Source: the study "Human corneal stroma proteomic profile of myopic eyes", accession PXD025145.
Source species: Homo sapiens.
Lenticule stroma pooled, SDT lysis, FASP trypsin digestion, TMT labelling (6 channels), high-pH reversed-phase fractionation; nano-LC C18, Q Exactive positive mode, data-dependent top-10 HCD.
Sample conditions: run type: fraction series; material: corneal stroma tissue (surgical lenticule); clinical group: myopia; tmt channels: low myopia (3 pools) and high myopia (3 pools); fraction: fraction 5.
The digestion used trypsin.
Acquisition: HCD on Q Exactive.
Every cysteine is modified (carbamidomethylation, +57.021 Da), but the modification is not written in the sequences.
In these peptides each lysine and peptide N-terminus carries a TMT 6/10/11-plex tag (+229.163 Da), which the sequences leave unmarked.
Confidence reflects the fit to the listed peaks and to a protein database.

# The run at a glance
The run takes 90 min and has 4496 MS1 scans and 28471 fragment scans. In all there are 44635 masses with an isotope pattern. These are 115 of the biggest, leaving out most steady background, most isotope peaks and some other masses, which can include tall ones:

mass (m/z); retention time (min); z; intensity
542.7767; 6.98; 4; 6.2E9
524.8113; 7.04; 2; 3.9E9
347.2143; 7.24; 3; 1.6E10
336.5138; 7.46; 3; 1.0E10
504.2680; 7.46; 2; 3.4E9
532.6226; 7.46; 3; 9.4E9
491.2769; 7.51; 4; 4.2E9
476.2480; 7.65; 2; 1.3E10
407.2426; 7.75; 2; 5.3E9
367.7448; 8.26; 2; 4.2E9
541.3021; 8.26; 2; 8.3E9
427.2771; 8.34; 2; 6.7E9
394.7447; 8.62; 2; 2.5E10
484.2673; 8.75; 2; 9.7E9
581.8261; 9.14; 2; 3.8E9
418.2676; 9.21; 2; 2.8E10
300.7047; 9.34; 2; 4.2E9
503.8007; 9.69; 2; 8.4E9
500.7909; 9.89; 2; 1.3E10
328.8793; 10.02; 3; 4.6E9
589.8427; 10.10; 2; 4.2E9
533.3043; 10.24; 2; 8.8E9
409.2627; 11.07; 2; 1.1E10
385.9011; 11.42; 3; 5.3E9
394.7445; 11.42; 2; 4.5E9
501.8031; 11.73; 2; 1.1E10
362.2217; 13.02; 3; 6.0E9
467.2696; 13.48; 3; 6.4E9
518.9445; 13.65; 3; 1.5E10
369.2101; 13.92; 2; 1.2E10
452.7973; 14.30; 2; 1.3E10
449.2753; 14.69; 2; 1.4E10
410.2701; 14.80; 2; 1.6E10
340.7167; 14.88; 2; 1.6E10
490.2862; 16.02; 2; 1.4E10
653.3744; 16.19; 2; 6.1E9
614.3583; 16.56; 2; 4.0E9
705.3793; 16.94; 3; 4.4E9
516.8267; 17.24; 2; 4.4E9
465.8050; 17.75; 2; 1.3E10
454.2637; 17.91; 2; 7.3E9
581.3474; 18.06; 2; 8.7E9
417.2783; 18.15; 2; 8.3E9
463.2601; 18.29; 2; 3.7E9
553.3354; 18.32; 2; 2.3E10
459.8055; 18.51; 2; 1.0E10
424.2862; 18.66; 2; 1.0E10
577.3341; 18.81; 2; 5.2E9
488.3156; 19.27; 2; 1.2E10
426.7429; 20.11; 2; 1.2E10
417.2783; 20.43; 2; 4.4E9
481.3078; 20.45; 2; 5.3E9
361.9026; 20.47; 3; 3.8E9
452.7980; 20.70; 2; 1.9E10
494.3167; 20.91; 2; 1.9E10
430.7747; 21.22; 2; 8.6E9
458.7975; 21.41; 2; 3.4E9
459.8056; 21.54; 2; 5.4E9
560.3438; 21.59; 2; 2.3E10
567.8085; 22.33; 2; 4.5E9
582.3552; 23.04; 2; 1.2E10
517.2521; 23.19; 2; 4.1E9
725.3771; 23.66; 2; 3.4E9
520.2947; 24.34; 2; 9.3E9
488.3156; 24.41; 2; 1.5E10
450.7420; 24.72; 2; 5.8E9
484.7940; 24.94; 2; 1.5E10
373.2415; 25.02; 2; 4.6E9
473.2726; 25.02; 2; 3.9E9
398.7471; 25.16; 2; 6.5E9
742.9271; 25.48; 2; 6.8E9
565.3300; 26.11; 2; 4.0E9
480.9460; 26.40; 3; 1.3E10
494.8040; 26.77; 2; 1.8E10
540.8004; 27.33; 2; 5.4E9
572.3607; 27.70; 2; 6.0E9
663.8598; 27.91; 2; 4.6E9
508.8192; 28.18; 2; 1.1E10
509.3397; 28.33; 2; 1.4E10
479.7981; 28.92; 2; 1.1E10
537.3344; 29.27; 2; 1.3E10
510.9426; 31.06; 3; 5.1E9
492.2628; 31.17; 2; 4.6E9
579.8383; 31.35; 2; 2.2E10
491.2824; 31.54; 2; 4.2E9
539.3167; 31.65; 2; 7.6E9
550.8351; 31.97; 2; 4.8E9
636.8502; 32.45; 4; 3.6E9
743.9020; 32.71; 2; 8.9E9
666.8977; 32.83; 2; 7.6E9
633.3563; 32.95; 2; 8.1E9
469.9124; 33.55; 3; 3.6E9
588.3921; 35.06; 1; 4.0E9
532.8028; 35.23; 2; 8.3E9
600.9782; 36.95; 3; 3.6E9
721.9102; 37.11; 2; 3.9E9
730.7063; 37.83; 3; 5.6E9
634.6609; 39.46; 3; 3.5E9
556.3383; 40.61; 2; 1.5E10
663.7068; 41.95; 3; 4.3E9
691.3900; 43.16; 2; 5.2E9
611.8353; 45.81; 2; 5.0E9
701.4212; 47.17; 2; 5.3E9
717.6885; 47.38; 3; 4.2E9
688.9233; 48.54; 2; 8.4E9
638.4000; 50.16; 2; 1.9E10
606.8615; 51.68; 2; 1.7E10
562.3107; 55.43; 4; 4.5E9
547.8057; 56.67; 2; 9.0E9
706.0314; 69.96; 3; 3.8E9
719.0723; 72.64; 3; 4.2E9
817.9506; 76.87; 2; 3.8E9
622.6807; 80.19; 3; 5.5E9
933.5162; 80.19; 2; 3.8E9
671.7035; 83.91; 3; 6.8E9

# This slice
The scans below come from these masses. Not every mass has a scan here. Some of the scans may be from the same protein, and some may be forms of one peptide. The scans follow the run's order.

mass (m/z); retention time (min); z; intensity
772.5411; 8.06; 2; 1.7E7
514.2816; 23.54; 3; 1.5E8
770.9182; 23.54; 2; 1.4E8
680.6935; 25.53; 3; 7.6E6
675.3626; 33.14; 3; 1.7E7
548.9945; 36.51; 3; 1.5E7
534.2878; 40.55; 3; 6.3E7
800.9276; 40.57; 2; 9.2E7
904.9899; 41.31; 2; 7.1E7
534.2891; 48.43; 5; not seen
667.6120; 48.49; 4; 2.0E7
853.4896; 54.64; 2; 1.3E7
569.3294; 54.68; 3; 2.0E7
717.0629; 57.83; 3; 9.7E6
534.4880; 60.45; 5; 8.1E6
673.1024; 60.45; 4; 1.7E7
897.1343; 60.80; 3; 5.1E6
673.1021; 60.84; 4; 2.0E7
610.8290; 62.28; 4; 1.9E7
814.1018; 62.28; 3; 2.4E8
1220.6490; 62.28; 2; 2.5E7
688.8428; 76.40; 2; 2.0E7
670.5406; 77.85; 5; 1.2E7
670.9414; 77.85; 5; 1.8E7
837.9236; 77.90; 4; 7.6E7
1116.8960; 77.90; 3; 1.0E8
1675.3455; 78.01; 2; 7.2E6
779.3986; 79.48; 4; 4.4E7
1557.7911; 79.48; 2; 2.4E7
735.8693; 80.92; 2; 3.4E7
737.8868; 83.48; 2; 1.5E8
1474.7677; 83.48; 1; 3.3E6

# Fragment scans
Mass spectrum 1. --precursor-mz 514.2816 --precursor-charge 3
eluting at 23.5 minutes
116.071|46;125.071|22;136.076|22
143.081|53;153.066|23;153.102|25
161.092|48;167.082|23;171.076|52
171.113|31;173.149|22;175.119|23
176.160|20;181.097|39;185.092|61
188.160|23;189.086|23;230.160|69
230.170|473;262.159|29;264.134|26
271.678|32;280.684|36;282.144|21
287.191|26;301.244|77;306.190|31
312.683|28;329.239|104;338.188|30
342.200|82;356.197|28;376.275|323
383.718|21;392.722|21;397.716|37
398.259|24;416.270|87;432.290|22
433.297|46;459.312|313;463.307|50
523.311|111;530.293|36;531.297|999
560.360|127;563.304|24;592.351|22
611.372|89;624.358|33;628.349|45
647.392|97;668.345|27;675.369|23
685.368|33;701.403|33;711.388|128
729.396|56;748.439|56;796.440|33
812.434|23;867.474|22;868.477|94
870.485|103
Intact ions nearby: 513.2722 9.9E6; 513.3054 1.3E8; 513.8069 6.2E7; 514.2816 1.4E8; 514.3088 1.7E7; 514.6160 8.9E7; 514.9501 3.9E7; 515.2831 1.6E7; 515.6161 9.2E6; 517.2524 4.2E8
Interpreted peaks: 161.09 int(TS-CO) | 171.08 int(TS-H2O) | 189.09 int(TS) | 230.16 y2-CH4SO^2 | 230.17 intact tag | 262.16 y2^2 | 280.68 y3-CH4SO^2 | 301.24 a1 | 312.68 y3^2 | 329.24 b1 | 356.20 y4^2 | 376.28 y1 | 397.72 y5-H2O^2 | 398.26 b2-H2O | 416.27 b2 | 459.31 y2-CH4SO | 523.31 y2 | 531.30 b3 | 560.36 y3-CH4SO | 624.36 y3 | 628.35 b4 | 647.39 y4-CH4SO | 701.40 a5 | 711.39 y4 | 729.40 b5 | 748.44 y5-CH4SO | 812.43 y5
Potential peptides:
* VSDPTTSTM[Oxidation]K (prob. 0.99)

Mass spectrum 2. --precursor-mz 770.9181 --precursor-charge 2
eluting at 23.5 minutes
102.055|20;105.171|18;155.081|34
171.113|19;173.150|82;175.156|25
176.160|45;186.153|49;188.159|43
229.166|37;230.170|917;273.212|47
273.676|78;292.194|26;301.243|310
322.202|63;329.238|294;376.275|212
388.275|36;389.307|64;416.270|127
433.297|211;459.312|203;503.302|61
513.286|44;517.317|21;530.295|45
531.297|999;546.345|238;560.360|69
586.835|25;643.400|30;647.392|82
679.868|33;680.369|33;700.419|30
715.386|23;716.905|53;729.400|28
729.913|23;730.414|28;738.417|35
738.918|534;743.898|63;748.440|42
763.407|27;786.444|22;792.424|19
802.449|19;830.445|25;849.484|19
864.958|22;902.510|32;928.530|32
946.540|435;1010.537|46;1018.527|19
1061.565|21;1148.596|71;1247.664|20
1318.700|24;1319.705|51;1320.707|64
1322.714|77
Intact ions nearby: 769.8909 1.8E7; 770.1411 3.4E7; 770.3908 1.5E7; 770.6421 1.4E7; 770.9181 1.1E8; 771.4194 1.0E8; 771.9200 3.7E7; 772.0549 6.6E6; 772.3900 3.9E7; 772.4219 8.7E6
Same neutral mass as scan 1, at another charge and at about the same time. The peaks in common include that scan's b1, b2, b3, b5 and y1.
Interpreted peaks: 230.17 intact tag | 301.24 a1 | 329.24 b1 | 376.28 y1 | 388.28 a2 | 416.27 b2 | 459.31 y2-CH4SO | 503.30 a3 | 513.29 b3-H2O | 531.30 b3 | 560.36 y3-CH4SO | 647.39 y4-CH4SO | 729.40 b5 | 738.92 precursor-CH4SO^2 | 748.44 y5-CH4SO | 802.45 a6 | 830.45 b6 | 849.48 y6-CH4SO | 946.54 y7-CH4SO | 1010.54 y7 | 1018.53 b8 | 1061.57 y8-CH4SO | 1148.60 y9-CH4SO
Potential peptides:
* VSDPTTSTM[Oxidation]K (prob. 0.99)

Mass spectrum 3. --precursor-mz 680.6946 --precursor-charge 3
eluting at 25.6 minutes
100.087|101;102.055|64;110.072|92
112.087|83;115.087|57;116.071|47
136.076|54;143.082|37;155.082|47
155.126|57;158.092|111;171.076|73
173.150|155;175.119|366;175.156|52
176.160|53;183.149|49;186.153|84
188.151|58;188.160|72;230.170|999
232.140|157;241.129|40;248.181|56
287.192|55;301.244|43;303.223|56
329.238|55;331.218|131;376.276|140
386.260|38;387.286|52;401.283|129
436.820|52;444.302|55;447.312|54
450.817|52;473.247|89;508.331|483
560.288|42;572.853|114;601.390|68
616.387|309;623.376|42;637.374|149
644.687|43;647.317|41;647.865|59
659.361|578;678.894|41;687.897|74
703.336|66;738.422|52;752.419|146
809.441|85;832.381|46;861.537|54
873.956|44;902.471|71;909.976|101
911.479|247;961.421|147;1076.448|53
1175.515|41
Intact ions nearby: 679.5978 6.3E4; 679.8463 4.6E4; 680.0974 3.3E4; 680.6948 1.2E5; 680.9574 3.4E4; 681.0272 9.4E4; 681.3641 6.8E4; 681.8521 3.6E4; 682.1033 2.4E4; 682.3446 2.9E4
Interpreted peaks: 102.06 E immonium | 112.09 R-NH3 immonium | 158.09 y1-NH3 | 175.12 y1 | 230.17 intact tag | 303.22 a1 | 331.22 b1 | 401.28 b3^2 | 444.30 b2 | 450.82 b4^2 | 473.25 y4-CH4SO | 508.33 b5^2 | 572.85 b6^2 | 637.37 b7^2 | 659.36 precursor-CH4SO^3 | 678.89 b8-H2O^2 | 687.90 b8^2 | 703.34 y6-CH4SO | 752.42 b9^2 | 809.44 b10^2 | 832.38 y7-CH4SO | 961.42 y8-CH4SO | 1076.45 y9-CH4SO | 1175.52 y10-CH4SO
Potential peptides:
* TLKVDEETENTM[Oxidation]R (prob. 0.99)

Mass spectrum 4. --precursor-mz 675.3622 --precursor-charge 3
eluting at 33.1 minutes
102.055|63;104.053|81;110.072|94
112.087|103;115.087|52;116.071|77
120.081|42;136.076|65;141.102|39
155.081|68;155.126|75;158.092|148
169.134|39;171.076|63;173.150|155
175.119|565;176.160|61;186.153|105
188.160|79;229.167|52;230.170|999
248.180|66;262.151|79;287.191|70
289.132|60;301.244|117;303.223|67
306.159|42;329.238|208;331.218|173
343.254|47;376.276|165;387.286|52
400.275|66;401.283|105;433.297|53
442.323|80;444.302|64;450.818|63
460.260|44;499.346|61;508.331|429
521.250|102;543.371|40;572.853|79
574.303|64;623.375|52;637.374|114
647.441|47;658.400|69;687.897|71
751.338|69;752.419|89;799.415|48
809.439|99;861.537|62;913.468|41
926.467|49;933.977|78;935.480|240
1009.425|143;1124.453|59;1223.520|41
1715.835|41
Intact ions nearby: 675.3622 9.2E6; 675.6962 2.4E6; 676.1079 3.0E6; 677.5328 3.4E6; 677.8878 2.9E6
Relative to scan 3, the neutral mass is about 16.00 Da lighter. The peaks in common include scan 3's b4^2, b5^2, b6^2, b7^2, b8^2, b9^2, b10^2 and y1.
Interpreted peaks: 102.06 E immonium | 104.05 M immonium | 112.09 R-NH3 immonium | 158.09 y1-NH3 | 175.12 y1 | 230.17 intact tag | 289.13 y2-NH3 | 303.22 a1 | 306.16 y2 | 331.22 b1 | 401.28 b3^2 | 444.30 b2 | 450.82 b4^2 | 508.33 b5^2 | 521.25 y4 | 572.85 b6^2 | 637.37 b7^2 | 687.90 b8^2 | 751.34 y6 | 752.42 b9^2 | 809.44 b10^2 | 1009.43 y8 | 1124.45 y9 | 1223.52 y10
Potential peptides:
* TLKVDEETENTMR (prob. 0.99)

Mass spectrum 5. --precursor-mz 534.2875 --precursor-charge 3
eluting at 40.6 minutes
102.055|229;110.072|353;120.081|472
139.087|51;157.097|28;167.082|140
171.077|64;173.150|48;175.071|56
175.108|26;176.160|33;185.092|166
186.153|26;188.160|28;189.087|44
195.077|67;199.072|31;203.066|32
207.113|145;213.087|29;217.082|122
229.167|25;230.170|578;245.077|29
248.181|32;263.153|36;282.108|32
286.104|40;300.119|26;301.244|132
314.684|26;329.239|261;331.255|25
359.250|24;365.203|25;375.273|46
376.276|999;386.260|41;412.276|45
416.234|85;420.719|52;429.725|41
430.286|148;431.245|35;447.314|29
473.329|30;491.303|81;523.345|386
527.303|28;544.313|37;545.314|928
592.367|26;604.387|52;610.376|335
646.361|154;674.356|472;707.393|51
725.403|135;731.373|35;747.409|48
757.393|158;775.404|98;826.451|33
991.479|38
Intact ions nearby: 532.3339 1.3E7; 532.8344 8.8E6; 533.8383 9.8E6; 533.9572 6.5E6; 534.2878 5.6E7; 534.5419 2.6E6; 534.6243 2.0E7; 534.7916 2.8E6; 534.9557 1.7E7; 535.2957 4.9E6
Interpreted peaks: 102.06 E immonium | 120.08 F immonium | 175.07 int(DS-CO) | 189.09 int(TD-CO) | 199.07 int(TD-H2O) | 203.07 int(DS) | 217.08 int(TD) | 230.17 intact tag | 245.08 int(DE) | 301.24 a1 | 329.24 b1 | 359.25 y1-NH3 | 376.28 y1 | 412.28 b2-H2O | 430.29 b2 | 523.35 y2 | 527.30 b3-H2O | 545.31 b3 | 592.37 y3-H2O | 610.38 y3 | 646.36 a4 | 674.36 b4 | 707.39 y4-H2O | 725.40 y4 | 747.41 a5 | 757.39 b5-H2O | 775.40 b5 | 826.45 y5 | 991.48 b7
Potential peptides:
* VTDETTDSFK (prob. 0.99)

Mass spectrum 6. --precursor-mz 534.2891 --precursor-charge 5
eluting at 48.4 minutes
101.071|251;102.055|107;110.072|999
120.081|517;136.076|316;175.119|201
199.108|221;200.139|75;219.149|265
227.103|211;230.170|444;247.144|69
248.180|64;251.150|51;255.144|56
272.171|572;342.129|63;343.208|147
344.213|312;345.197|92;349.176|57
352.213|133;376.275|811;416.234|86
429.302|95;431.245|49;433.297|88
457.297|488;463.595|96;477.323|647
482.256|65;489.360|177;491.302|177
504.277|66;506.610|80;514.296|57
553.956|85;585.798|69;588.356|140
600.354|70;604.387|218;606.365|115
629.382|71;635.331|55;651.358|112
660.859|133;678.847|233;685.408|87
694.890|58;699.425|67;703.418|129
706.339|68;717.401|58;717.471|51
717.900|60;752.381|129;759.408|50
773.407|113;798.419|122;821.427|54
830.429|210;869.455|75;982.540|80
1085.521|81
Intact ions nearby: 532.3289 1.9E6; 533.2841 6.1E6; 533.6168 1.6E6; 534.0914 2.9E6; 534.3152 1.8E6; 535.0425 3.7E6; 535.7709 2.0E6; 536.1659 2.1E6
Interpreted peaks: 101.07 Q immonium | 102.06 E immonium | 110.07 H immonium | 199.11 int(PE-CO) | 227.10 int(PE) | 230.17 intact tag | 251.15 int(IH) | 342.13 int(PED) | 343.21 y4-H2O^2 | 344.21 b1 | 352.21 y4^2 | 376.28 y1 | 429.30 a2 | 457.30 b2 | 477.32 y2 | 588.36 y3-H2O | 606.37 y3 | 685.41 y4-H2O | 703.42 y4 | 798.42 b5 | 869.46 b6 | 982.54 b7
Potential peptides:
* NLPEDAIHTM[Oxidation]IENLQPETK (prob. 0.98)

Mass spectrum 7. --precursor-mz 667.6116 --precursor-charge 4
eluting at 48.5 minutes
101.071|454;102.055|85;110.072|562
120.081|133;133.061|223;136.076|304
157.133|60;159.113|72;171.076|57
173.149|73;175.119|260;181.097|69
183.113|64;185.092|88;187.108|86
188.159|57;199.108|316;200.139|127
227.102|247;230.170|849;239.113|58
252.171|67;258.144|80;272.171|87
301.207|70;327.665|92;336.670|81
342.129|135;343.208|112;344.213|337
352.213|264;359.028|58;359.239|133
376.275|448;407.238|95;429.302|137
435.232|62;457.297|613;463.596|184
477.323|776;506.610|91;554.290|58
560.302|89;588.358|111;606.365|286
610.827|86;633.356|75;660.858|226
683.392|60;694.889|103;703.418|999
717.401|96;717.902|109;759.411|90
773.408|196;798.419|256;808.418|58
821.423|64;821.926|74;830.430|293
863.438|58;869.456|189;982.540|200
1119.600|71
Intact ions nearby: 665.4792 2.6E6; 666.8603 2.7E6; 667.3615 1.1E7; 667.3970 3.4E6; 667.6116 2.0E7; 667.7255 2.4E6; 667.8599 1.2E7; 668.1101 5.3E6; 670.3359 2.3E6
The same neutral mass as scan 6, in a different charge state and at about the same time. Recurring here: scan 6's b5, b6, b7, y1, y2, y3, y4 and y4^2.
Interpreted peaks: 101.07 Q immonium | 102.06 E immonium | 110.07 H immonium | 199.11 int(PE-CO) | 227.10 int(PE) | 230.17 intact tag | 239.11 int(HT) | 342.13 int(PED) | 343.21 y4-H2O^2 | 344.21 b1 | 352.21 y4^2 | 376.28 y1 | 407.24 y5-H2O^2 | 429.30 a2 | 457.30 b2 | 477.32 y2 | 560.30 b8^2 | 588.36 y3-H2O | 606.37 y3 | 610.83 b9^2 | 683.39 b4 | 703.42 y4 | 798.42 b5 | 869.46 b6 | 982.54 b7 | 1119.60 b8
Potential peptides:
* NLPEDAIHTM[Oxidation]IENLQPETK (prob. 0.90)

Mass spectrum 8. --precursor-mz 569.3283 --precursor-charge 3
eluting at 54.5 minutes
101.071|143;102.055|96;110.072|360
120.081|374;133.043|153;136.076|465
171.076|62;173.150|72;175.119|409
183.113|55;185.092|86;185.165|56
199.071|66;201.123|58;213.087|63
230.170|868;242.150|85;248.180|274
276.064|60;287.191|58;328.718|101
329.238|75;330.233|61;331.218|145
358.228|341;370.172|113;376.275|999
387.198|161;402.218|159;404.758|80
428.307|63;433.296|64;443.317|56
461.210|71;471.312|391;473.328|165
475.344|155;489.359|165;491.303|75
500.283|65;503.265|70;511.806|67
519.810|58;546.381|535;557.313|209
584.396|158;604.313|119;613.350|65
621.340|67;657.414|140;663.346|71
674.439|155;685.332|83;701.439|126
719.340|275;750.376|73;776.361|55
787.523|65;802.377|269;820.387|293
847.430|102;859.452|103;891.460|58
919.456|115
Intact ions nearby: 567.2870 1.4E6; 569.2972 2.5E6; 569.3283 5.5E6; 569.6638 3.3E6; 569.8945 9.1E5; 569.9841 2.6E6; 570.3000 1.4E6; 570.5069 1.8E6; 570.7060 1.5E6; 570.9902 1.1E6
Interpreted peaks: 101.07 Q immonium | 230.17 intact tag | 287.19 b1 | 376.28 y1 | 402.22 b2 | 489.36 y2 | 503.27 b3 | 546.38 y3 | 604.31 b4 | 657.41 y4-NH3 | 674.44 y4 | 719.34 b5 | 787.52 y5 | 802.38 b6-H2O | 820.39 b6 | 891.46 a7 | 919.46 b7
Potential peptides:
* GDTTN[Deamidated]TVLQGLK (prob. 0.99)

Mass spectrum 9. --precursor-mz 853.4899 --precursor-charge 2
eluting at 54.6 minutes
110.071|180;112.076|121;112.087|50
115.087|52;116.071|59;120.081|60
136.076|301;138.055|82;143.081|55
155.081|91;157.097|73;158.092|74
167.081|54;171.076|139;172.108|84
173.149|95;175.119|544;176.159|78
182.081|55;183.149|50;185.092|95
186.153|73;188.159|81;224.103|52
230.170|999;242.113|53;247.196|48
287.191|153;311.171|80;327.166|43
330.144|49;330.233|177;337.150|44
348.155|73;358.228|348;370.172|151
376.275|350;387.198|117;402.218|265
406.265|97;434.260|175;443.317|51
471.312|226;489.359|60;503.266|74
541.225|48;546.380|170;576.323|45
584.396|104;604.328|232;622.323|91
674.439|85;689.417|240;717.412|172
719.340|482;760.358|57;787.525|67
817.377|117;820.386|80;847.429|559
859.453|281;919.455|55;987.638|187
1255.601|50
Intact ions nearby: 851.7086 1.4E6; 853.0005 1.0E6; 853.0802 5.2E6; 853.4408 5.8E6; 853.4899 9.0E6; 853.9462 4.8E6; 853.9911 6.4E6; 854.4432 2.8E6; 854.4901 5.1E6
The same neutral mass as scan 8, at another charge and at about the same time. The peaks in common include scan 8's b5, b6, b7, y1, y2, y3, y4 and y5.
Interpreted peaks: 230.17 intact tag | 287.19 b1 | 376.28 y1 | 402.22 b2 | 489.36 y2 | 503.27 b3 | 546.38 y3 | 674.44 y4 | 719.34 b5 | 787.53 y5 | 820.39 b6 | 919.46 b7 | 987.64 y7
Potential peptides:
* GDTTN[Deamidated]TVLQGLK (prob. 0.99)

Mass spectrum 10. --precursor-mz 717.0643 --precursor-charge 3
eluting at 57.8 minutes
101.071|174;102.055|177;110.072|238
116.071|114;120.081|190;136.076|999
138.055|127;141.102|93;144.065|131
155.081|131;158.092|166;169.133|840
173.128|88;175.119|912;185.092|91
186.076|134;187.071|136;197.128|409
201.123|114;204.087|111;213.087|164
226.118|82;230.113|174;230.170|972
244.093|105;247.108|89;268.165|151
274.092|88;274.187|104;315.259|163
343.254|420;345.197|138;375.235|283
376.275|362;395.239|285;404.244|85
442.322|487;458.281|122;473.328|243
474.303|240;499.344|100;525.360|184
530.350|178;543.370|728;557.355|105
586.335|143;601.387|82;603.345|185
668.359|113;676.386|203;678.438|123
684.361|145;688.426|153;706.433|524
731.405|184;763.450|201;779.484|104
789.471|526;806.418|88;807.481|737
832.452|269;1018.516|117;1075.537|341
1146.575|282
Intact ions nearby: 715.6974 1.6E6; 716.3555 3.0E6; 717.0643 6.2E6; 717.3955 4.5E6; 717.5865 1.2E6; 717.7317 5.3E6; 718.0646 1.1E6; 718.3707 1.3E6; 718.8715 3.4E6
Interpreted peaks: 101.07 Q immonium | 102.06 E immonium | 136.08 Y immonium | 158.09 y1-NH3 | 169.13 int(PV-CO) | 173.13 int(VT-CO) | 175.12 y1 | 187.07 int(GE) | 197.13 int(PV) | 201.12 int(VT) | 230.11 int(TQ) | 230.17 intact tag | 244.09 int(GGE) | 268.17 int(PVA) | 274.19 y2 | 315.26 a1 | 343.25 b1 | 375.24 y3 | 442.32 b2 | 474.30 y4 | 525.36 b3-H2O | 543.37 b3 | 603.35 y5 | 678.44 a4 | 688.43 b4-H2O | 706.43 b4 | 731.41 y6 | 779.48 a5 | 789.47 b5-H2O | 807.48 b5 | 832.45 y7 | 1018.52 y9 | 1075.54 y10 | 1146.58 y11
Potential peptides:
* LVTYTPVAGGETQEVTVR (prob. 0.99)

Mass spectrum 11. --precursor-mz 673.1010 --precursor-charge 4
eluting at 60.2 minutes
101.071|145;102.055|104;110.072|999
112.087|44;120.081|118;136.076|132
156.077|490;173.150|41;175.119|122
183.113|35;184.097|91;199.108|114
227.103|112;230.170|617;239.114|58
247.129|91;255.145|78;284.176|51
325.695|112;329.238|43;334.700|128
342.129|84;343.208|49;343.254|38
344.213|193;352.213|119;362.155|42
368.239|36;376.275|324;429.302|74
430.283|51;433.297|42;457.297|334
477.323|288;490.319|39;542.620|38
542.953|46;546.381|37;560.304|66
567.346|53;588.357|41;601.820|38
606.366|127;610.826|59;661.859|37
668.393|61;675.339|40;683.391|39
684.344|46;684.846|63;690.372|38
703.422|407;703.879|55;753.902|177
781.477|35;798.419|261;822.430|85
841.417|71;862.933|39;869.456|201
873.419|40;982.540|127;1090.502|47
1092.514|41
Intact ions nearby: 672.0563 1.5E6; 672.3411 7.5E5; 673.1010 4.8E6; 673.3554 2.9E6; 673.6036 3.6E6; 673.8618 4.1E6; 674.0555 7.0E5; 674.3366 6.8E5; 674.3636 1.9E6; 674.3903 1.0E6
Relative to scan 7, this peptide measures about 21.96 Da heavier. Shared peaks include that scan's b7, b8^2, b9^2, y1, y2, y3, y4 and y4^2.
Interpreted peaks: 101.07 Q immonium | 102.06 E immonium | 110.07 H immonium | 199.11 int(PE-CO) | 227.10 int(PE) | 230.17 intact tag | 239.11 int(HT) | 342.13 int(PED) | 343.21 y4-H2O^2 | 344.21 b1 | 352.21 y4^2 | 376.28 y1 | 429.30 a2 | 457.30 b2 | 477.32 y2 | 560.30 b8^2 | 588.36 y3-H2O | 601.82 b9-H2O^2 | 606.37 y3 | 610.83 b9^2 | 661.86 y9^2 | 675.34 b10-H2O^2 | 683.39 b4 | 684.34 b10^2 | 684.85 b10^2 M+1 | 703.42 y4 | 798.42 b5 | 869.46 b6 | 873.42 b13^2 | 982.54 b7
Potential peptides:
* NLPEDAIHTM[Oxidation]IENLQPETK with a sodium ion in place of a proton (+21.982 Da) (unlocalised) (prob. 0.90)

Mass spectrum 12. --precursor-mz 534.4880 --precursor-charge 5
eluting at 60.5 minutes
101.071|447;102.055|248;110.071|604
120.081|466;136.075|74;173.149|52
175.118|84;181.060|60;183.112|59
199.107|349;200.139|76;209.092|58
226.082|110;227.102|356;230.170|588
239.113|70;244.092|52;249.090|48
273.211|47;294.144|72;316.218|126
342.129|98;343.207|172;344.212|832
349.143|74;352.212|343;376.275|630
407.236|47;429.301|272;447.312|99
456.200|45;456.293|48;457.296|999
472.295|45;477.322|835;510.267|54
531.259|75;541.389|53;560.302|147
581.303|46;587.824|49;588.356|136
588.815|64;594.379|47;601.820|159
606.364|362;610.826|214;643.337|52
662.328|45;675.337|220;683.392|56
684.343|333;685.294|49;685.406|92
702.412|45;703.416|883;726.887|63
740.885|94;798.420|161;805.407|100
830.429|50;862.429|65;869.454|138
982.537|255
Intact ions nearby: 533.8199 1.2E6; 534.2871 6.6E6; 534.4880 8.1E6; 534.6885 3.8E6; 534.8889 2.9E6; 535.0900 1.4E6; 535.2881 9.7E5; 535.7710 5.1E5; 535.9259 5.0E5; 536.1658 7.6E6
Interpreted peaks: 101.07 Q immonium | 102.06 E immonium | 110.07 H immonium | 199.11 int(PE-CO) | 209.09 int(PE-H2O) | 226.08 int(EN-H2O) | 227.10 int(PE) | 230.17 intact tag | 239.11 int(HT) | 244.09 int(EN) | 249.09 int(TM[Oxidation]) | 316.22 a1 | 342.13 int(PED) | 343.21 y4-H2O^2 | 344.21 b1 | 352.21 y4^2 | 376.28 y1 | 407.24 y5-H2O^2 | 429.30 a2 | 457.30 b2 | 477.32 y2 | 560.30 b8^2 | 588.36 y3-H2O | 601.82 b9-H2O^2 | 606.36 y3 | 610.83 b9^2 | 675.34 b10-H2O^2 | 683.39 b4 | 684.34 b10^2 | 685.41 y4-H2O | 703.42 y4 | 740.89 b11^2 | 798.42 b5 | 805.41 b12^2 | 862.43 b13^2 | 869.45 b6 | 982.54 b7
Potential peptides:
* NLPEDAIHTM[Oxidation]IENLQPETK with an M+1 precursor (prob. 0.99)

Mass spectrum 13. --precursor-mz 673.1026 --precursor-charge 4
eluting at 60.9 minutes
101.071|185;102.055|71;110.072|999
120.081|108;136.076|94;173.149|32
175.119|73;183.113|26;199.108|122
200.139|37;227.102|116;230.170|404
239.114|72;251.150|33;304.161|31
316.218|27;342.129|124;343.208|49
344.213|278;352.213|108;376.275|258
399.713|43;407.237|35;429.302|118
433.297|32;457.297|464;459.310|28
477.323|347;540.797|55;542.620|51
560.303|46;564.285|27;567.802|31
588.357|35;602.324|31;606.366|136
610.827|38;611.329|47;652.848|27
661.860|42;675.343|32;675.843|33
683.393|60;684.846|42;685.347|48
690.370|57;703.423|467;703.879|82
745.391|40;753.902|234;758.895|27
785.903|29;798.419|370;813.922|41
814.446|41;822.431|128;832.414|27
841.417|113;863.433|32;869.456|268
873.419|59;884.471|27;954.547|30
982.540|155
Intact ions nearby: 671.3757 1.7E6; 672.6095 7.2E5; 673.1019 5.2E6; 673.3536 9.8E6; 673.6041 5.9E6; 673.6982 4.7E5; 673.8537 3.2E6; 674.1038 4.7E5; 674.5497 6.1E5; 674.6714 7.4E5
Same precursor as scan 11. Shared peaks include scan 11's b9^2, b13^2, y1, y2, y3, y4, y4^2 and y9^2.
Interpreted peaks: 101.07 Q immonium | 102.06 E immonium | 110.07 H immonium | 199.11 int(PE-CO) | 227.10 int(PE) | 230.17 intact tag | 239.11 int(HT) | 251.15 int(IH) | 316.22 a1 | 342.13 int(PED) | 343.21 y4-H2O^2 | 344.21 b1 | 352.21 y4^2 | 376.28 y1 | 407.24 y5-H2O^2 | 429.30 a2 | 457.30 b2 | 459.31 y2-H2O | 477.32 y2 | 560.30 b8^2 | 588.36 y3-H2O | 606.37 y3 | 610.83 b9^2 | 611.33 b9^2 M+1 | 652.85 y9-H2O^2 | 661.86 y9^2 | 675.34 b10-H2O^2 | 675.84 b10-H2O^2 M+1 | 683.39 b4 | 703.42 y4 | 753.90 y11-CH4SO^2 | 785.90 y11^2 | 798.42 b5 | 814.45 y5-NH3 | 869.46 b6 | 873.42 b13^2 | 954.55 a7 | 982.54 b7
Potential peptides:
* NLPEDAIHTM[Oxidation]IENLQPETK and a sodium ion in place of a proton (+21.982 Da), position not fixed by the fragments (prob. 0.90)

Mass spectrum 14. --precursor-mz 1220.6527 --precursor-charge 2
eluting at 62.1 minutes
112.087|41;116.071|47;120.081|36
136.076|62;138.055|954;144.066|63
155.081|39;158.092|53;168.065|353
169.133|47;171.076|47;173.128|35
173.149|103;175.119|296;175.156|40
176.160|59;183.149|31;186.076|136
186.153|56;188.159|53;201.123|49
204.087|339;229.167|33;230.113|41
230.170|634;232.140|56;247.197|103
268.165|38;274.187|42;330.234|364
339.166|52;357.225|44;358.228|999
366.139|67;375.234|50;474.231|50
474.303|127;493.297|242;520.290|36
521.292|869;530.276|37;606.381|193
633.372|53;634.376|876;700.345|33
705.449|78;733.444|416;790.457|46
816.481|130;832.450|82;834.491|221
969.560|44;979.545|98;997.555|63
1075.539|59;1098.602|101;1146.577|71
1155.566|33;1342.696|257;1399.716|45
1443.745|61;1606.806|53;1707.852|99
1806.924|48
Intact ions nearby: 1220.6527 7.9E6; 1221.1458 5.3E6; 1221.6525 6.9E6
Compared with scan 10, the neutral mass is about 291.12 Da heavier. Shared peaks include that scan's y1, y2, y3, y4, y7, y10 and y11. Shifted by that mass: scan 10's b1 to 634.38 (b3 here), b2 to 733.44 (b4 here), b3 to 834.49 (b5 here), b4 to 997.56 (b6 here), b5 to 1098.60 (b7 here).
Interpreted peaks: 112.09 R-NH3 immonium | 136.08 Y immonium | 158.09 y1-NH3 | 173.13 int(VT-CO) | 175.12 y1 | 201.12 int(VT) | 230.11 int(TQ) | 230.17 intact tag | 268.17 int(PVA) | 274.19 y2 | 330.23 a1 | 357.23 y3-H2O | 358.23 b1 | 375.23 y3 | 474.30 y4 | 493.30 a2 | 521.29 b2 | 606.38 a3 | 634.38 b3 | 705.45 a4 | 733.44 b4 | 816.48 b5-H2O | 832.45 y7 | 834.49 b5 | 969.56 a6 | 979.55 b6-H2O | 997.56 b6 | 1075.54 y10 | 1098.60 b7 | 1146.58 y11 | 1342.70 y13 | 1443.75 y14 | 1606.81 y15 | 1707.85 y16 | 1806.92 y17
Potential peptides:
* QYLVTYTPVAGGETQEVTVR (prob. 0.99)

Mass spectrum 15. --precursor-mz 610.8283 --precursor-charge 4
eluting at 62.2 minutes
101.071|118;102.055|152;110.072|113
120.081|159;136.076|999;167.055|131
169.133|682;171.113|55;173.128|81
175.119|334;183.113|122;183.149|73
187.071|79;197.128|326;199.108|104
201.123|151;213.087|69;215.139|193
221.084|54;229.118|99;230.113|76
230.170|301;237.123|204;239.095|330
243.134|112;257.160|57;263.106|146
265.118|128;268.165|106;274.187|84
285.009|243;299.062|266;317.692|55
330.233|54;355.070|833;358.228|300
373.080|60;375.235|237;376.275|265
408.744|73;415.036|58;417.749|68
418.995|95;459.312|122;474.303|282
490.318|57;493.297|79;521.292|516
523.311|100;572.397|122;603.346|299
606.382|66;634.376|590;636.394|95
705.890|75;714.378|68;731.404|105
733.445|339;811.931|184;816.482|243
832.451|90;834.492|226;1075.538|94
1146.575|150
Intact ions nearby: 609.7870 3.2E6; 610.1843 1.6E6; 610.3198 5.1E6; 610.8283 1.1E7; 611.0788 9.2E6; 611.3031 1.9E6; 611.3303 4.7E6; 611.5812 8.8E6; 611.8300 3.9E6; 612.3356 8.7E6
Same neutral mass as scan 14, at another charge and at about the same time. Shared peaks include scan 14's b5, y1, y2, y3, y4, y7, y10 and y11.
Interpreted peaks: 101.07 Q immonium | 102.06 E immonium | 136.08 Y immonium | 169.13 int(PV-CO) | 171.11 int(VA) | 173.13 int(VT-CO) | 175.12 y1 | 183.11 int(VT-H2O) | 187.07 int(GE) | 197.13 int(PV) | 199.11 int(TP) | 201.12 int(VT) | 229.12 int(EV) | 230.11 int(TQ) | 230.17 intact tag | 237.12 int(TY-CO) | 257.16 y2-NH3 | 265.12 int(TY) | 268.17 int(PVA) | 274.19 y2 | 330.23 a1 | 358.23 b1 | 375.24 y3 | 474.30 y4 | 493.30 a2 | 521.29 b2 | 603.35 y5 | 606.38 a3 | 634.38 b3 | 714.38 y6-NH3 | 731.40 y6 | 733.45 b4 | 816.48 b5-H2O | 832.45 y7 | 834.49 b5 | 1075.54 y10 | 1146.58 y11
Potential peptides:
* QYLVTYTPVAGGETQEVTVR (prob. 0.99)

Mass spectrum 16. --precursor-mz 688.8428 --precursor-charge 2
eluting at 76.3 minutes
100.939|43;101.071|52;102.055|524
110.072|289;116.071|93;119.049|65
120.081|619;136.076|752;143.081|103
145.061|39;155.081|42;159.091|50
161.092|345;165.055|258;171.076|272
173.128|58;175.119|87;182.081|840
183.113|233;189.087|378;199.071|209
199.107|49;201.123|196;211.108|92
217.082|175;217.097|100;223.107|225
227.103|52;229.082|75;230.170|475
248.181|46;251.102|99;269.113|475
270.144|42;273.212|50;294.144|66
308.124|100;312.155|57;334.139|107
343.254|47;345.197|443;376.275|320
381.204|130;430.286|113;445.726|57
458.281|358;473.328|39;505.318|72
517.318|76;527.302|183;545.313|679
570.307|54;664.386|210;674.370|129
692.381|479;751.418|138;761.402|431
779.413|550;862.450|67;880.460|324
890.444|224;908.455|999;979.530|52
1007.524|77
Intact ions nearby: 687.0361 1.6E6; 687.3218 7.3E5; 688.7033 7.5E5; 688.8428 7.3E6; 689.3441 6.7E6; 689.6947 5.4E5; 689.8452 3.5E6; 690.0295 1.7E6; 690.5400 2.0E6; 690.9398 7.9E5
Interpreted peaks: 102.06 E immonium | 120.08 F immonium | 136.08 Y immonium | 161.09 int(TS-CO) | 171.08 int(TS-H2O) | 173.13 int(LS-CO) | 182.08 y1 | 183.11 int(LS-H2O) | 189.09 int(TS) | 199.07 int(SE-H2O) | 201.12 int(LS) | 217.08 int(SE) | 230.17 intact tag | 251.10 y2-H2O | 269.11 y2 | 345.20 b1 | 430.29 a2 | 458.28 b2 | 517.32 a3 | 527.30 b3-H2O | 545.31 b3 | 664.39 a4 | 674.37 b4-H2O | 692.38 b4 | 751.42 a5 | 761.40 b5-H2O | 779.41 b5 | 880.46 a6 | 890.44 b6-H2O | 908.46 b6 | 979.53 a7 | 1007.52 b7
Potential peptides:
* DLSFSEVTSY (prob. 0.99)

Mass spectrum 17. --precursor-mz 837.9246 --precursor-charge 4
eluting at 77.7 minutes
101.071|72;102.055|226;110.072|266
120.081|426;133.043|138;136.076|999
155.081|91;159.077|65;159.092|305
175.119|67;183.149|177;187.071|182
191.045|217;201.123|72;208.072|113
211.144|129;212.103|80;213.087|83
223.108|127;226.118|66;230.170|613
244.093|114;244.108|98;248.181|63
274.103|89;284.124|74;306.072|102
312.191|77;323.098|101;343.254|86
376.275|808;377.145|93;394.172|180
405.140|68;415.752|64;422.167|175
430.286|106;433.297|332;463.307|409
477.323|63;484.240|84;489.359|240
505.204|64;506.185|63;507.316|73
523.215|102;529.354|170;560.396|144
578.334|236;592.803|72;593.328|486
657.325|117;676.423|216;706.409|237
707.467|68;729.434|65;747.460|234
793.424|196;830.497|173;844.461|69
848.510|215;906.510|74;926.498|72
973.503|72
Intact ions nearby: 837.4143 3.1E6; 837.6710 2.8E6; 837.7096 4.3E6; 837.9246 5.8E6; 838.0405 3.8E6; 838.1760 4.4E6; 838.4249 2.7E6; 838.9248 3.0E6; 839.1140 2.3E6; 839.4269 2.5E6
Interpreted peaks: 101.07 Q immonium | 102.06 E immonium | 120.08 F immonium | 136.08 Y immonium | 230.17 intact tag | 244.09 int(GEG) | 274.10 int(SGE) | 284.12 int(GEP) | 312.19 int(PLT) | 343.25 b1 | 376.28 y1 | 430.29 b2 | 463.31 y2 | 484.24 int(PLTGD) | 529.35 b3 | 578.33 y3 | 676.42 b4 | 747.46 b5 | 793.42 y5 | 830.50 b6-H2O | 848.51 b6 | 906.51 y6
Potential peptides:
* ISVFATYSSGEGEPLTGDATTELSQDSK (prob. 0.90)

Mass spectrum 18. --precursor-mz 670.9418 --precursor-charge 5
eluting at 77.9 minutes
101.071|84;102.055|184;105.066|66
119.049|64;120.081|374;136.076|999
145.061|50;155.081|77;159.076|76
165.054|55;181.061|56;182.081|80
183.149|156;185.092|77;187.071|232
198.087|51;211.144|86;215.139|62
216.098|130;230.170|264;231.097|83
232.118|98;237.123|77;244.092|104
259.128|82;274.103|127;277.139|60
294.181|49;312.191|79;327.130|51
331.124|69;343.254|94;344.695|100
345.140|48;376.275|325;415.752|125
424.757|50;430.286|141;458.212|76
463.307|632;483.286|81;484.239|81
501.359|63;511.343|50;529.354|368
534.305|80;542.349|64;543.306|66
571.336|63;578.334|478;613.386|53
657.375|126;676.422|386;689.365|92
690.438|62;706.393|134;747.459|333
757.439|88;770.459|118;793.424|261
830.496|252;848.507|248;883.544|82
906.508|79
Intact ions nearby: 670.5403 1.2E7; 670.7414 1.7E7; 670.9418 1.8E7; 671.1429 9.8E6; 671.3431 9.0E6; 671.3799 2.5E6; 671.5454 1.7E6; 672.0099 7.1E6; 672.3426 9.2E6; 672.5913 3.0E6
Interpreted peaks: 101.07 Q immonium | 102.06 E immonium | 120.08 F immonium | 136.08 Y immonium | 145.06 int(SG) | 159.08 int(TG) | 183.15 int(PL-CO) | 187.07 int(GE) | 198.09 int(SQ-H2O) | 211.14 int(PL) | 215.14 int(LT) | 216.10 int(SQ) | 230.17 intact tag | 231.10 int(TE) | 244.09 int(QD) | 274.10 int(SGE) | 294.18 int(PLT-H2O) | 312.19 int(PLT) | 331.12 int(SQD) | 343.25 b1 | 344.70 y4-H2O^2 | 345.14 int(TGDA) | 376.28 y1 | 430.29 b2 | 463.31 y2 | 484.24 int(PLTGD) | 501.36 a3 | 511.34 b3-H2O | 529.35 b3 | 578.33 y3 | 676.42 b4 | 689.37 y4-NH3 | 706.39 y4 | 747.46 b5 | 793.42 y5 | 830.50 b6-H2O | 848.51 b6 | 906.51 y6
Potential peptides:
* ISVFATYSSGEGEPLTGDATTELSQDSK with an M+2 precursor (prob. 0.90)

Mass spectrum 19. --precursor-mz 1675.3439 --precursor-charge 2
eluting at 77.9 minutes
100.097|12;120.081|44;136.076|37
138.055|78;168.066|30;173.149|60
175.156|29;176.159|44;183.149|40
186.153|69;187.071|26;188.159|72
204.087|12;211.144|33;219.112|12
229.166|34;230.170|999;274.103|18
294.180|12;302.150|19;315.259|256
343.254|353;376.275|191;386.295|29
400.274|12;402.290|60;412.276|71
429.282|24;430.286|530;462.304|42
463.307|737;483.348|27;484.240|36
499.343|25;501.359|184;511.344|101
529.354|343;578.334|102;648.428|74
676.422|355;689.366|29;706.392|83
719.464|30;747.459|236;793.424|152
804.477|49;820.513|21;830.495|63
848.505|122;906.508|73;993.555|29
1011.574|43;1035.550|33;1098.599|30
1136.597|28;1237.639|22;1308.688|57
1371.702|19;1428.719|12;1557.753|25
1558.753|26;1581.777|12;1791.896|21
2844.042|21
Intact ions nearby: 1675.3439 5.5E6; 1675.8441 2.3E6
Interpreted peaks: 120.08 F immonium | 136.08 Y immonium | 183.15 int(PL-CO) | 187.07 int(GE) | 211.14 int(PL) | 219.11 int(FA) | 230.17 intact tag | 274.10 int(SGE) | 315.26 a1 | 343.25 b1 | 376.28 y1 | 402.29 a2 | 412.28 b2-H2O | 430.29 b2 | 463.31 y2 | 484.24 int(PLTGD) | 501.36 a3 | 511.34 b3-H2O | 529.35 b3 | 578.33 y3 | 648.43 a4 | 676.42 b4 | 689.37 y4-NH3 | 706.39 y4 | 719.46 a5 | 747.46 b5 | 793.42 y5 | 820.51 a6 | 830.50 b6-H2O | 848.51 b6 | 906.51 y6 | 993.56 b7-H2O | 1011.57 b7 | 1035.55 y7 | 1098.60 b8 | 1136.60 y8 | 1237.64 y9 | 1308.69 y10 | 1371.70 b11 | 1428.72 b12 | 1557.75 b13 | 1558.75 b13 M+1 | 1581.78 y13
Potential peptides:
* ISVFATYSSGEGEPLTGDATTELSQDSK with an M+1 precursor (prob. 0.99)

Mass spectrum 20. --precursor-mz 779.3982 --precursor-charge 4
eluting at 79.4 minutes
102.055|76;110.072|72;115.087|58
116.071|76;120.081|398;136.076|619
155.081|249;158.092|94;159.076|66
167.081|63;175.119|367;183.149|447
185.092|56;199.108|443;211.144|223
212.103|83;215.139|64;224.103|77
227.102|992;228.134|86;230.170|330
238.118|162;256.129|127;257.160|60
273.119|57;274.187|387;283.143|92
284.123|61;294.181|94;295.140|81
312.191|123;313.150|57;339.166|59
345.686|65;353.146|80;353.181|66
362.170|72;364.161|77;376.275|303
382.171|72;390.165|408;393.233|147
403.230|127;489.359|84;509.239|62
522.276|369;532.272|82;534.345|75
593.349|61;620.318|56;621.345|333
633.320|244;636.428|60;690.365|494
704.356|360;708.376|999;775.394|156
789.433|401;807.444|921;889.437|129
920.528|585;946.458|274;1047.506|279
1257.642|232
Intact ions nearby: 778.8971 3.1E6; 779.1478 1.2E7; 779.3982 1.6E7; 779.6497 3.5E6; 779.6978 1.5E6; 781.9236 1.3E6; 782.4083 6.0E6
Interpreted peaks: 102.06 E immonium | 120.08 F immonium | 136.08 Y immonium | 155.08 int(GP) | 158.09 y1-NH3 | 159.08 int(GT) | 175.12 y1 | 183.15 int(IP-CO) | 199.11 int(TP) | 211.14 int(IP) | 212.10 int(GPG) | 215.14 int(LT) | 227.10 int(PE) | 230.17 intact tag | 238.12 int(PGT-H2O) | 256.13 int(PGT) | 257.16 y2-NH3 | 273.12 int(TGN) | 274.19 y2 | 294.18 int(TPL-H2O) | 312.19 int(TPL) | 313.15 int(GPGT) | 353.18 int(PGTP) | 390.17 int(PEY) | 393.23 b1 | 403.23 y3 | 522.28 b2 | 532.27 y4 | 593.35 a3 | 620.32 y12-H2O^2 | 621.35 b3 | 633.32 y5 | 690.37 b4-H2O | 704.36 y6 | 708.38 b4 | 775.39 y7 | 789.43 b5-H2O | 807.44 b5 | 889.44 y8 | 920.53 b6 | 946.46 y9 | 1047.51 y10 | 1257.64 y12
Potential peptides:
* YEVSVIPEYFSGPGTPLTGNAATEEVR with an M+2 precursor (prob. 0.99)

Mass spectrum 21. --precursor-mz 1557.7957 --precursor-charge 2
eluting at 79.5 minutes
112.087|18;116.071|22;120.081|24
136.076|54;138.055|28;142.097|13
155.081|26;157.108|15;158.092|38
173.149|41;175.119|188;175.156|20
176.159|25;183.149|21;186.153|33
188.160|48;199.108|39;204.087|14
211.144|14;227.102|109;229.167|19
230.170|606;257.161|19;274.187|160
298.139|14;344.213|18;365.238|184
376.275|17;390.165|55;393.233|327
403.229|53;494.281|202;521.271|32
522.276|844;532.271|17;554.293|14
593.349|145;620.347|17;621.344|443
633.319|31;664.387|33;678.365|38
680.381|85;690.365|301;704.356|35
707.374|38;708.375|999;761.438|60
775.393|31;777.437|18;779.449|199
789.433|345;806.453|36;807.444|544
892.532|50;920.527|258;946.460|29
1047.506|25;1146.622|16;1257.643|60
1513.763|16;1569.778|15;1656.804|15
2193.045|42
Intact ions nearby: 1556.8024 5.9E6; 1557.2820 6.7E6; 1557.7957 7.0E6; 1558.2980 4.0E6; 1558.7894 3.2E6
Interpreted peaks: 112.09 R-NH3 immonium | 120.08 F immonium | 136.08 Y immonium | 155.08 int(GP) | 157.11 y1-H2O | 158.09 y1-NH3 | 175.12 y1 | 183.15 int(IP-CO) | 199.11 int(TP) | 211.14 int(IP) | 227.10 int(PE) | 230.17 intact tag | 257.16 y2-NH3 | 274.19 y2 | 365.24 a1 | 390.17 int(PEY) | 393.23 b1 | 403.23 y3 | 494.28 a2 | 522.28 b2 | 532.27 y4 | 554.29 int(PLTGNA) | 593.35 a3 | 621.34 b3 | 633.32 y5 | 680.38 a4 | 690.37 b4-H2O | 704.36 y6 | 708.38 b4 | 775.39 y7 | 779.45 a5 | 789.43 b5-H2O | 807.44 b5 | 892.53 a6 | 920.53 b6 | 946.46 y9 | 1047.51 y10 | 1146.62 b8 | 1257.64 y12 | 1569.78 y16 | 1656.80 y17 | 2193.05 y21
Potential peptides:
* YEVSVIPEYFSGPGTPLTGNAATEEVR with an M+2 precursor (prob. 0.99)

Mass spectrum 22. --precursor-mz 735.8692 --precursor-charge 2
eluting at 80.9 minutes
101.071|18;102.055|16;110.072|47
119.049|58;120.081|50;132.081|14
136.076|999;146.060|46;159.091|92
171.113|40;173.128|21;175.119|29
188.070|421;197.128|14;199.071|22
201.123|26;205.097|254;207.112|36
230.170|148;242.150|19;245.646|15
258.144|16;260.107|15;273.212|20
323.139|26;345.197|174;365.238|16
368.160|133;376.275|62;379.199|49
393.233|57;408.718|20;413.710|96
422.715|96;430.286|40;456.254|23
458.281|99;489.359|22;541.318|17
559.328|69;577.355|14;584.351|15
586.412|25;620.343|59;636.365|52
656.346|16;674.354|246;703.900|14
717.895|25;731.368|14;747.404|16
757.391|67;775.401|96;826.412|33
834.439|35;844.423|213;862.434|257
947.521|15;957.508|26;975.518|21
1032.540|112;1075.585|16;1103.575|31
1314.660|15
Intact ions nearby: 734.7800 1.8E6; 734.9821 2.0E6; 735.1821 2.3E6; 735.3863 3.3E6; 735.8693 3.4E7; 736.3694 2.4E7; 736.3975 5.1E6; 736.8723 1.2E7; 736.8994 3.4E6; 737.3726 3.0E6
Interpreted peaks: 136.08 Y immonium | 159.09 W immonium | 171.11 int(IG) | 173.13 int(SI-CO) | 201.12 int(SI) | 205.10 y1 | 230.17 intact tag | 242.15 int(IGA) | 258.14 int(SIG) | 345.20 b1 | 368.16 y2 | 430.29 a2 | 458.28 b2 | 541.32 b3-H2O | 559.33 b3 | 656.35 b4-H2O | 674.35 b4 | 747.40 a5 | 757.39 b5-H2O | 775.40 b5 | 834.44 a6 | 844.42 b6-H2O | 862.43 b6 | 947.52 a7 | 957.51 b7-H2O | 975.52 b7 | 1032.54 b8 | 1075.59 a9 | 1103.58 b9
Potential peptides:
* DITDTSIGAYW (prob. 0.99)

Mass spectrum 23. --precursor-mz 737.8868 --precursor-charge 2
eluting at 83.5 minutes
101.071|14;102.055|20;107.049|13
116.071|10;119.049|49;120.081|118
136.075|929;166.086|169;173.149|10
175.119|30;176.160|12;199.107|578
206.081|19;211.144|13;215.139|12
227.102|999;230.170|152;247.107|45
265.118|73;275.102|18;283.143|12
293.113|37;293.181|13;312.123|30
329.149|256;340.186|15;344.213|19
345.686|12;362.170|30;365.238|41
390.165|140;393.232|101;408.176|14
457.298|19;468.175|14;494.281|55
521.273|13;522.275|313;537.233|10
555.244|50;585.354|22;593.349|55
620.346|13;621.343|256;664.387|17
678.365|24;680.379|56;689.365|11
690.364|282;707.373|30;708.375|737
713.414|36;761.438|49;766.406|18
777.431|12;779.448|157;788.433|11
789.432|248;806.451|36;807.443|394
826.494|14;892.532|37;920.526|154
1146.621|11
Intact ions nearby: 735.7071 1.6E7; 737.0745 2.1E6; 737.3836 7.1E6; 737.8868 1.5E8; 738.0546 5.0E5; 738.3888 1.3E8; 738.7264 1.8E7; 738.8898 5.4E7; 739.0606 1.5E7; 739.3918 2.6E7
Interpreted peaks: 102.06 E immonium | 120.08 F immonium | 136.08 Y immonium | 166.09 y1 | 199.11 int(PE-CO) | 211.14 int(IP) | 227.10 int(PE) | 230.17 intact tag | 265.12 int(EY-CO) | 275.10 int(EY-H2O) | 293.11 int(EY) | 329.15 y2 | 340.19 int(IPE) | 365.24 a1 | 390.17 int(PEY) | 393.23 b1 | 494.28 a2 | 522.28 b2 | 537.23 y4-H2O | 555.24 y4 | 593.35 a3 | 621.34 b3 | 680.38 a4 | 690.36 b4-H2O | 708.38 b4 | 779.45 a5 | 789.43 b5-H2O | 807.44 b5 | 892.53 a6 | 920.53 b6 | 1146.62 b8
Potential peptides:
* YEVSVIPEYF (prob. 0.99)

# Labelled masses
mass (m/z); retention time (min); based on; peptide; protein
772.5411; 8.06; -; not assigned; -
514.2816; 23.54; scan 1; VSDPTTSTM[Oxidation]K; COL12A1
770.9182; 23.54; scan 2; VSDPTTSTM[Oxidation]K; COL12A1
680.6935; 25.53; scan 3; TLKVDEETENTM[Oxidation]R; COL12A1
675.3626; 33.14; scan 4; TLKVDEETENTMR; COL12A1
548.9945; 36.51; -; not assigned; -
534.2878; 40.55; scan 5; VTDETTDSFK; COL12A1
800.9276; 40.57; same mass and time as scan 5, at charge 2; VTDETTDSFK; COL12A1
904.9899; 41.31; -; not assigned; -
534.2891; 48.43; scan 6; NLPEDAIHTM[Oxidation]IENLQPETK; COL12A1
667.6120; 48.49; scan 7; NLPEDAIHTM[Oxidation]IENLQPETK; COL12A1
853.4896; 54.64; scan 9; GDTTN[Deamidated]TVLQGLK; COL12A1
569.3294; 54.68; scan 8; GDTTN[Deamidated]TVLQGLK; COL12A1
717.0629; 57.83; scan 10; LVTYTPVAGGETQEVTVR; COL12A1
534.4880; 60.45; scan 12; NLPEDAIHTM[Oxidation]IENLQPETK with an M+1 precursor; COL12A1
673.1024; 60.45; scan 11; NLPEDAIHTM[Oxidation]IENLQPETK with a sodium ion in place of a proton (+21.982 Da) (unlocalised); COL12A1
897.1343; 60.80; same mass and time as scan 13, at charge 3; NLPEDAIHTM[Oxidation]IENLQPETK with a sodium ion in place of a proton (+21.982 Da) (unlocalised); COL12A1
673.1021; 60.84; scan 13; NLPEDAIHTM[Oxidation]IENLQPETK with a sodium ion in place of a proton (+21.982 Da); the site is not settled; COL12A1
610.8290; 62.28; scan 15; QYLVTYTPVAGGETQEVTVR; COL12A1
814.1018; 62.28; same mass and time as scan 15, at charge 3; QYLVTYTPVAGGETQEVTVR; COL12A1
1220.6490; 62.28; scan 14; QYLVTYTPVAGGETQEVTVR; COL12A1
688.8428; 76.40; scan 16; DLSFSEVTSY; COL12A1
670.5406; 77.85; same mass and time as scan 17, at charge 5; ISVFATYSSGEGEPLTGDATTELSQDSK; COL12A1
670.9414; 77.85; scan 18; ISVFATYSSGEGEPLTGDATTELSQDSK with an M+2 precursor; COL12A1
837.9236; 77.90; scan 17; ISVFATYSSGEGEPLTGDATTELSQDSK; COL12A1
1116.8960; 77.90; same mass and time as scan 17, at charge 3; ISVFATYSSGEGEPLTGDATTELSQDSK; COL12A1
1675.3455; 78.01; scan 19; ISVFATYSSGEGEPLTGDATTELSQDSK with an M+1 precursor; COL12A1
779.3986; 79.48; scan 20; YEVSVIPEYFSGPGTPLTGNAATEEVR with an M+2 precursor; COL12A1
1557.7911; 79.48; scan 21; YEVSVIPEYFSGPGTPLTGNAATEEVR with an M+2 precursor; COL12A1
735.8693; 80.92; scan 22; DITDTSIGAYW; COL12A1
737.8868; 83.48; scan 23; YEVSVIPEYF; COL12A1
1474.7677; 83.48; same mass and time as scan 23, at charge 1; YEVSVIPEYF; COL12A1

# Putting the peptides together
- Scans 1, 2, 3, 4, 5, 6, 7, 8, 9, 10, 11, 12, 13, 14, 15, 16, 17, 18, 19, 20, 21, 22 and 23: 12 peptides of Collagen alpha-1(XII) chain (COL12A1, Q99715). These scans cover residues 637-646, 731-740, 788-814, 822-831, 843-874, 915-925, 952-970 and 973-1013 of its 3063 residues.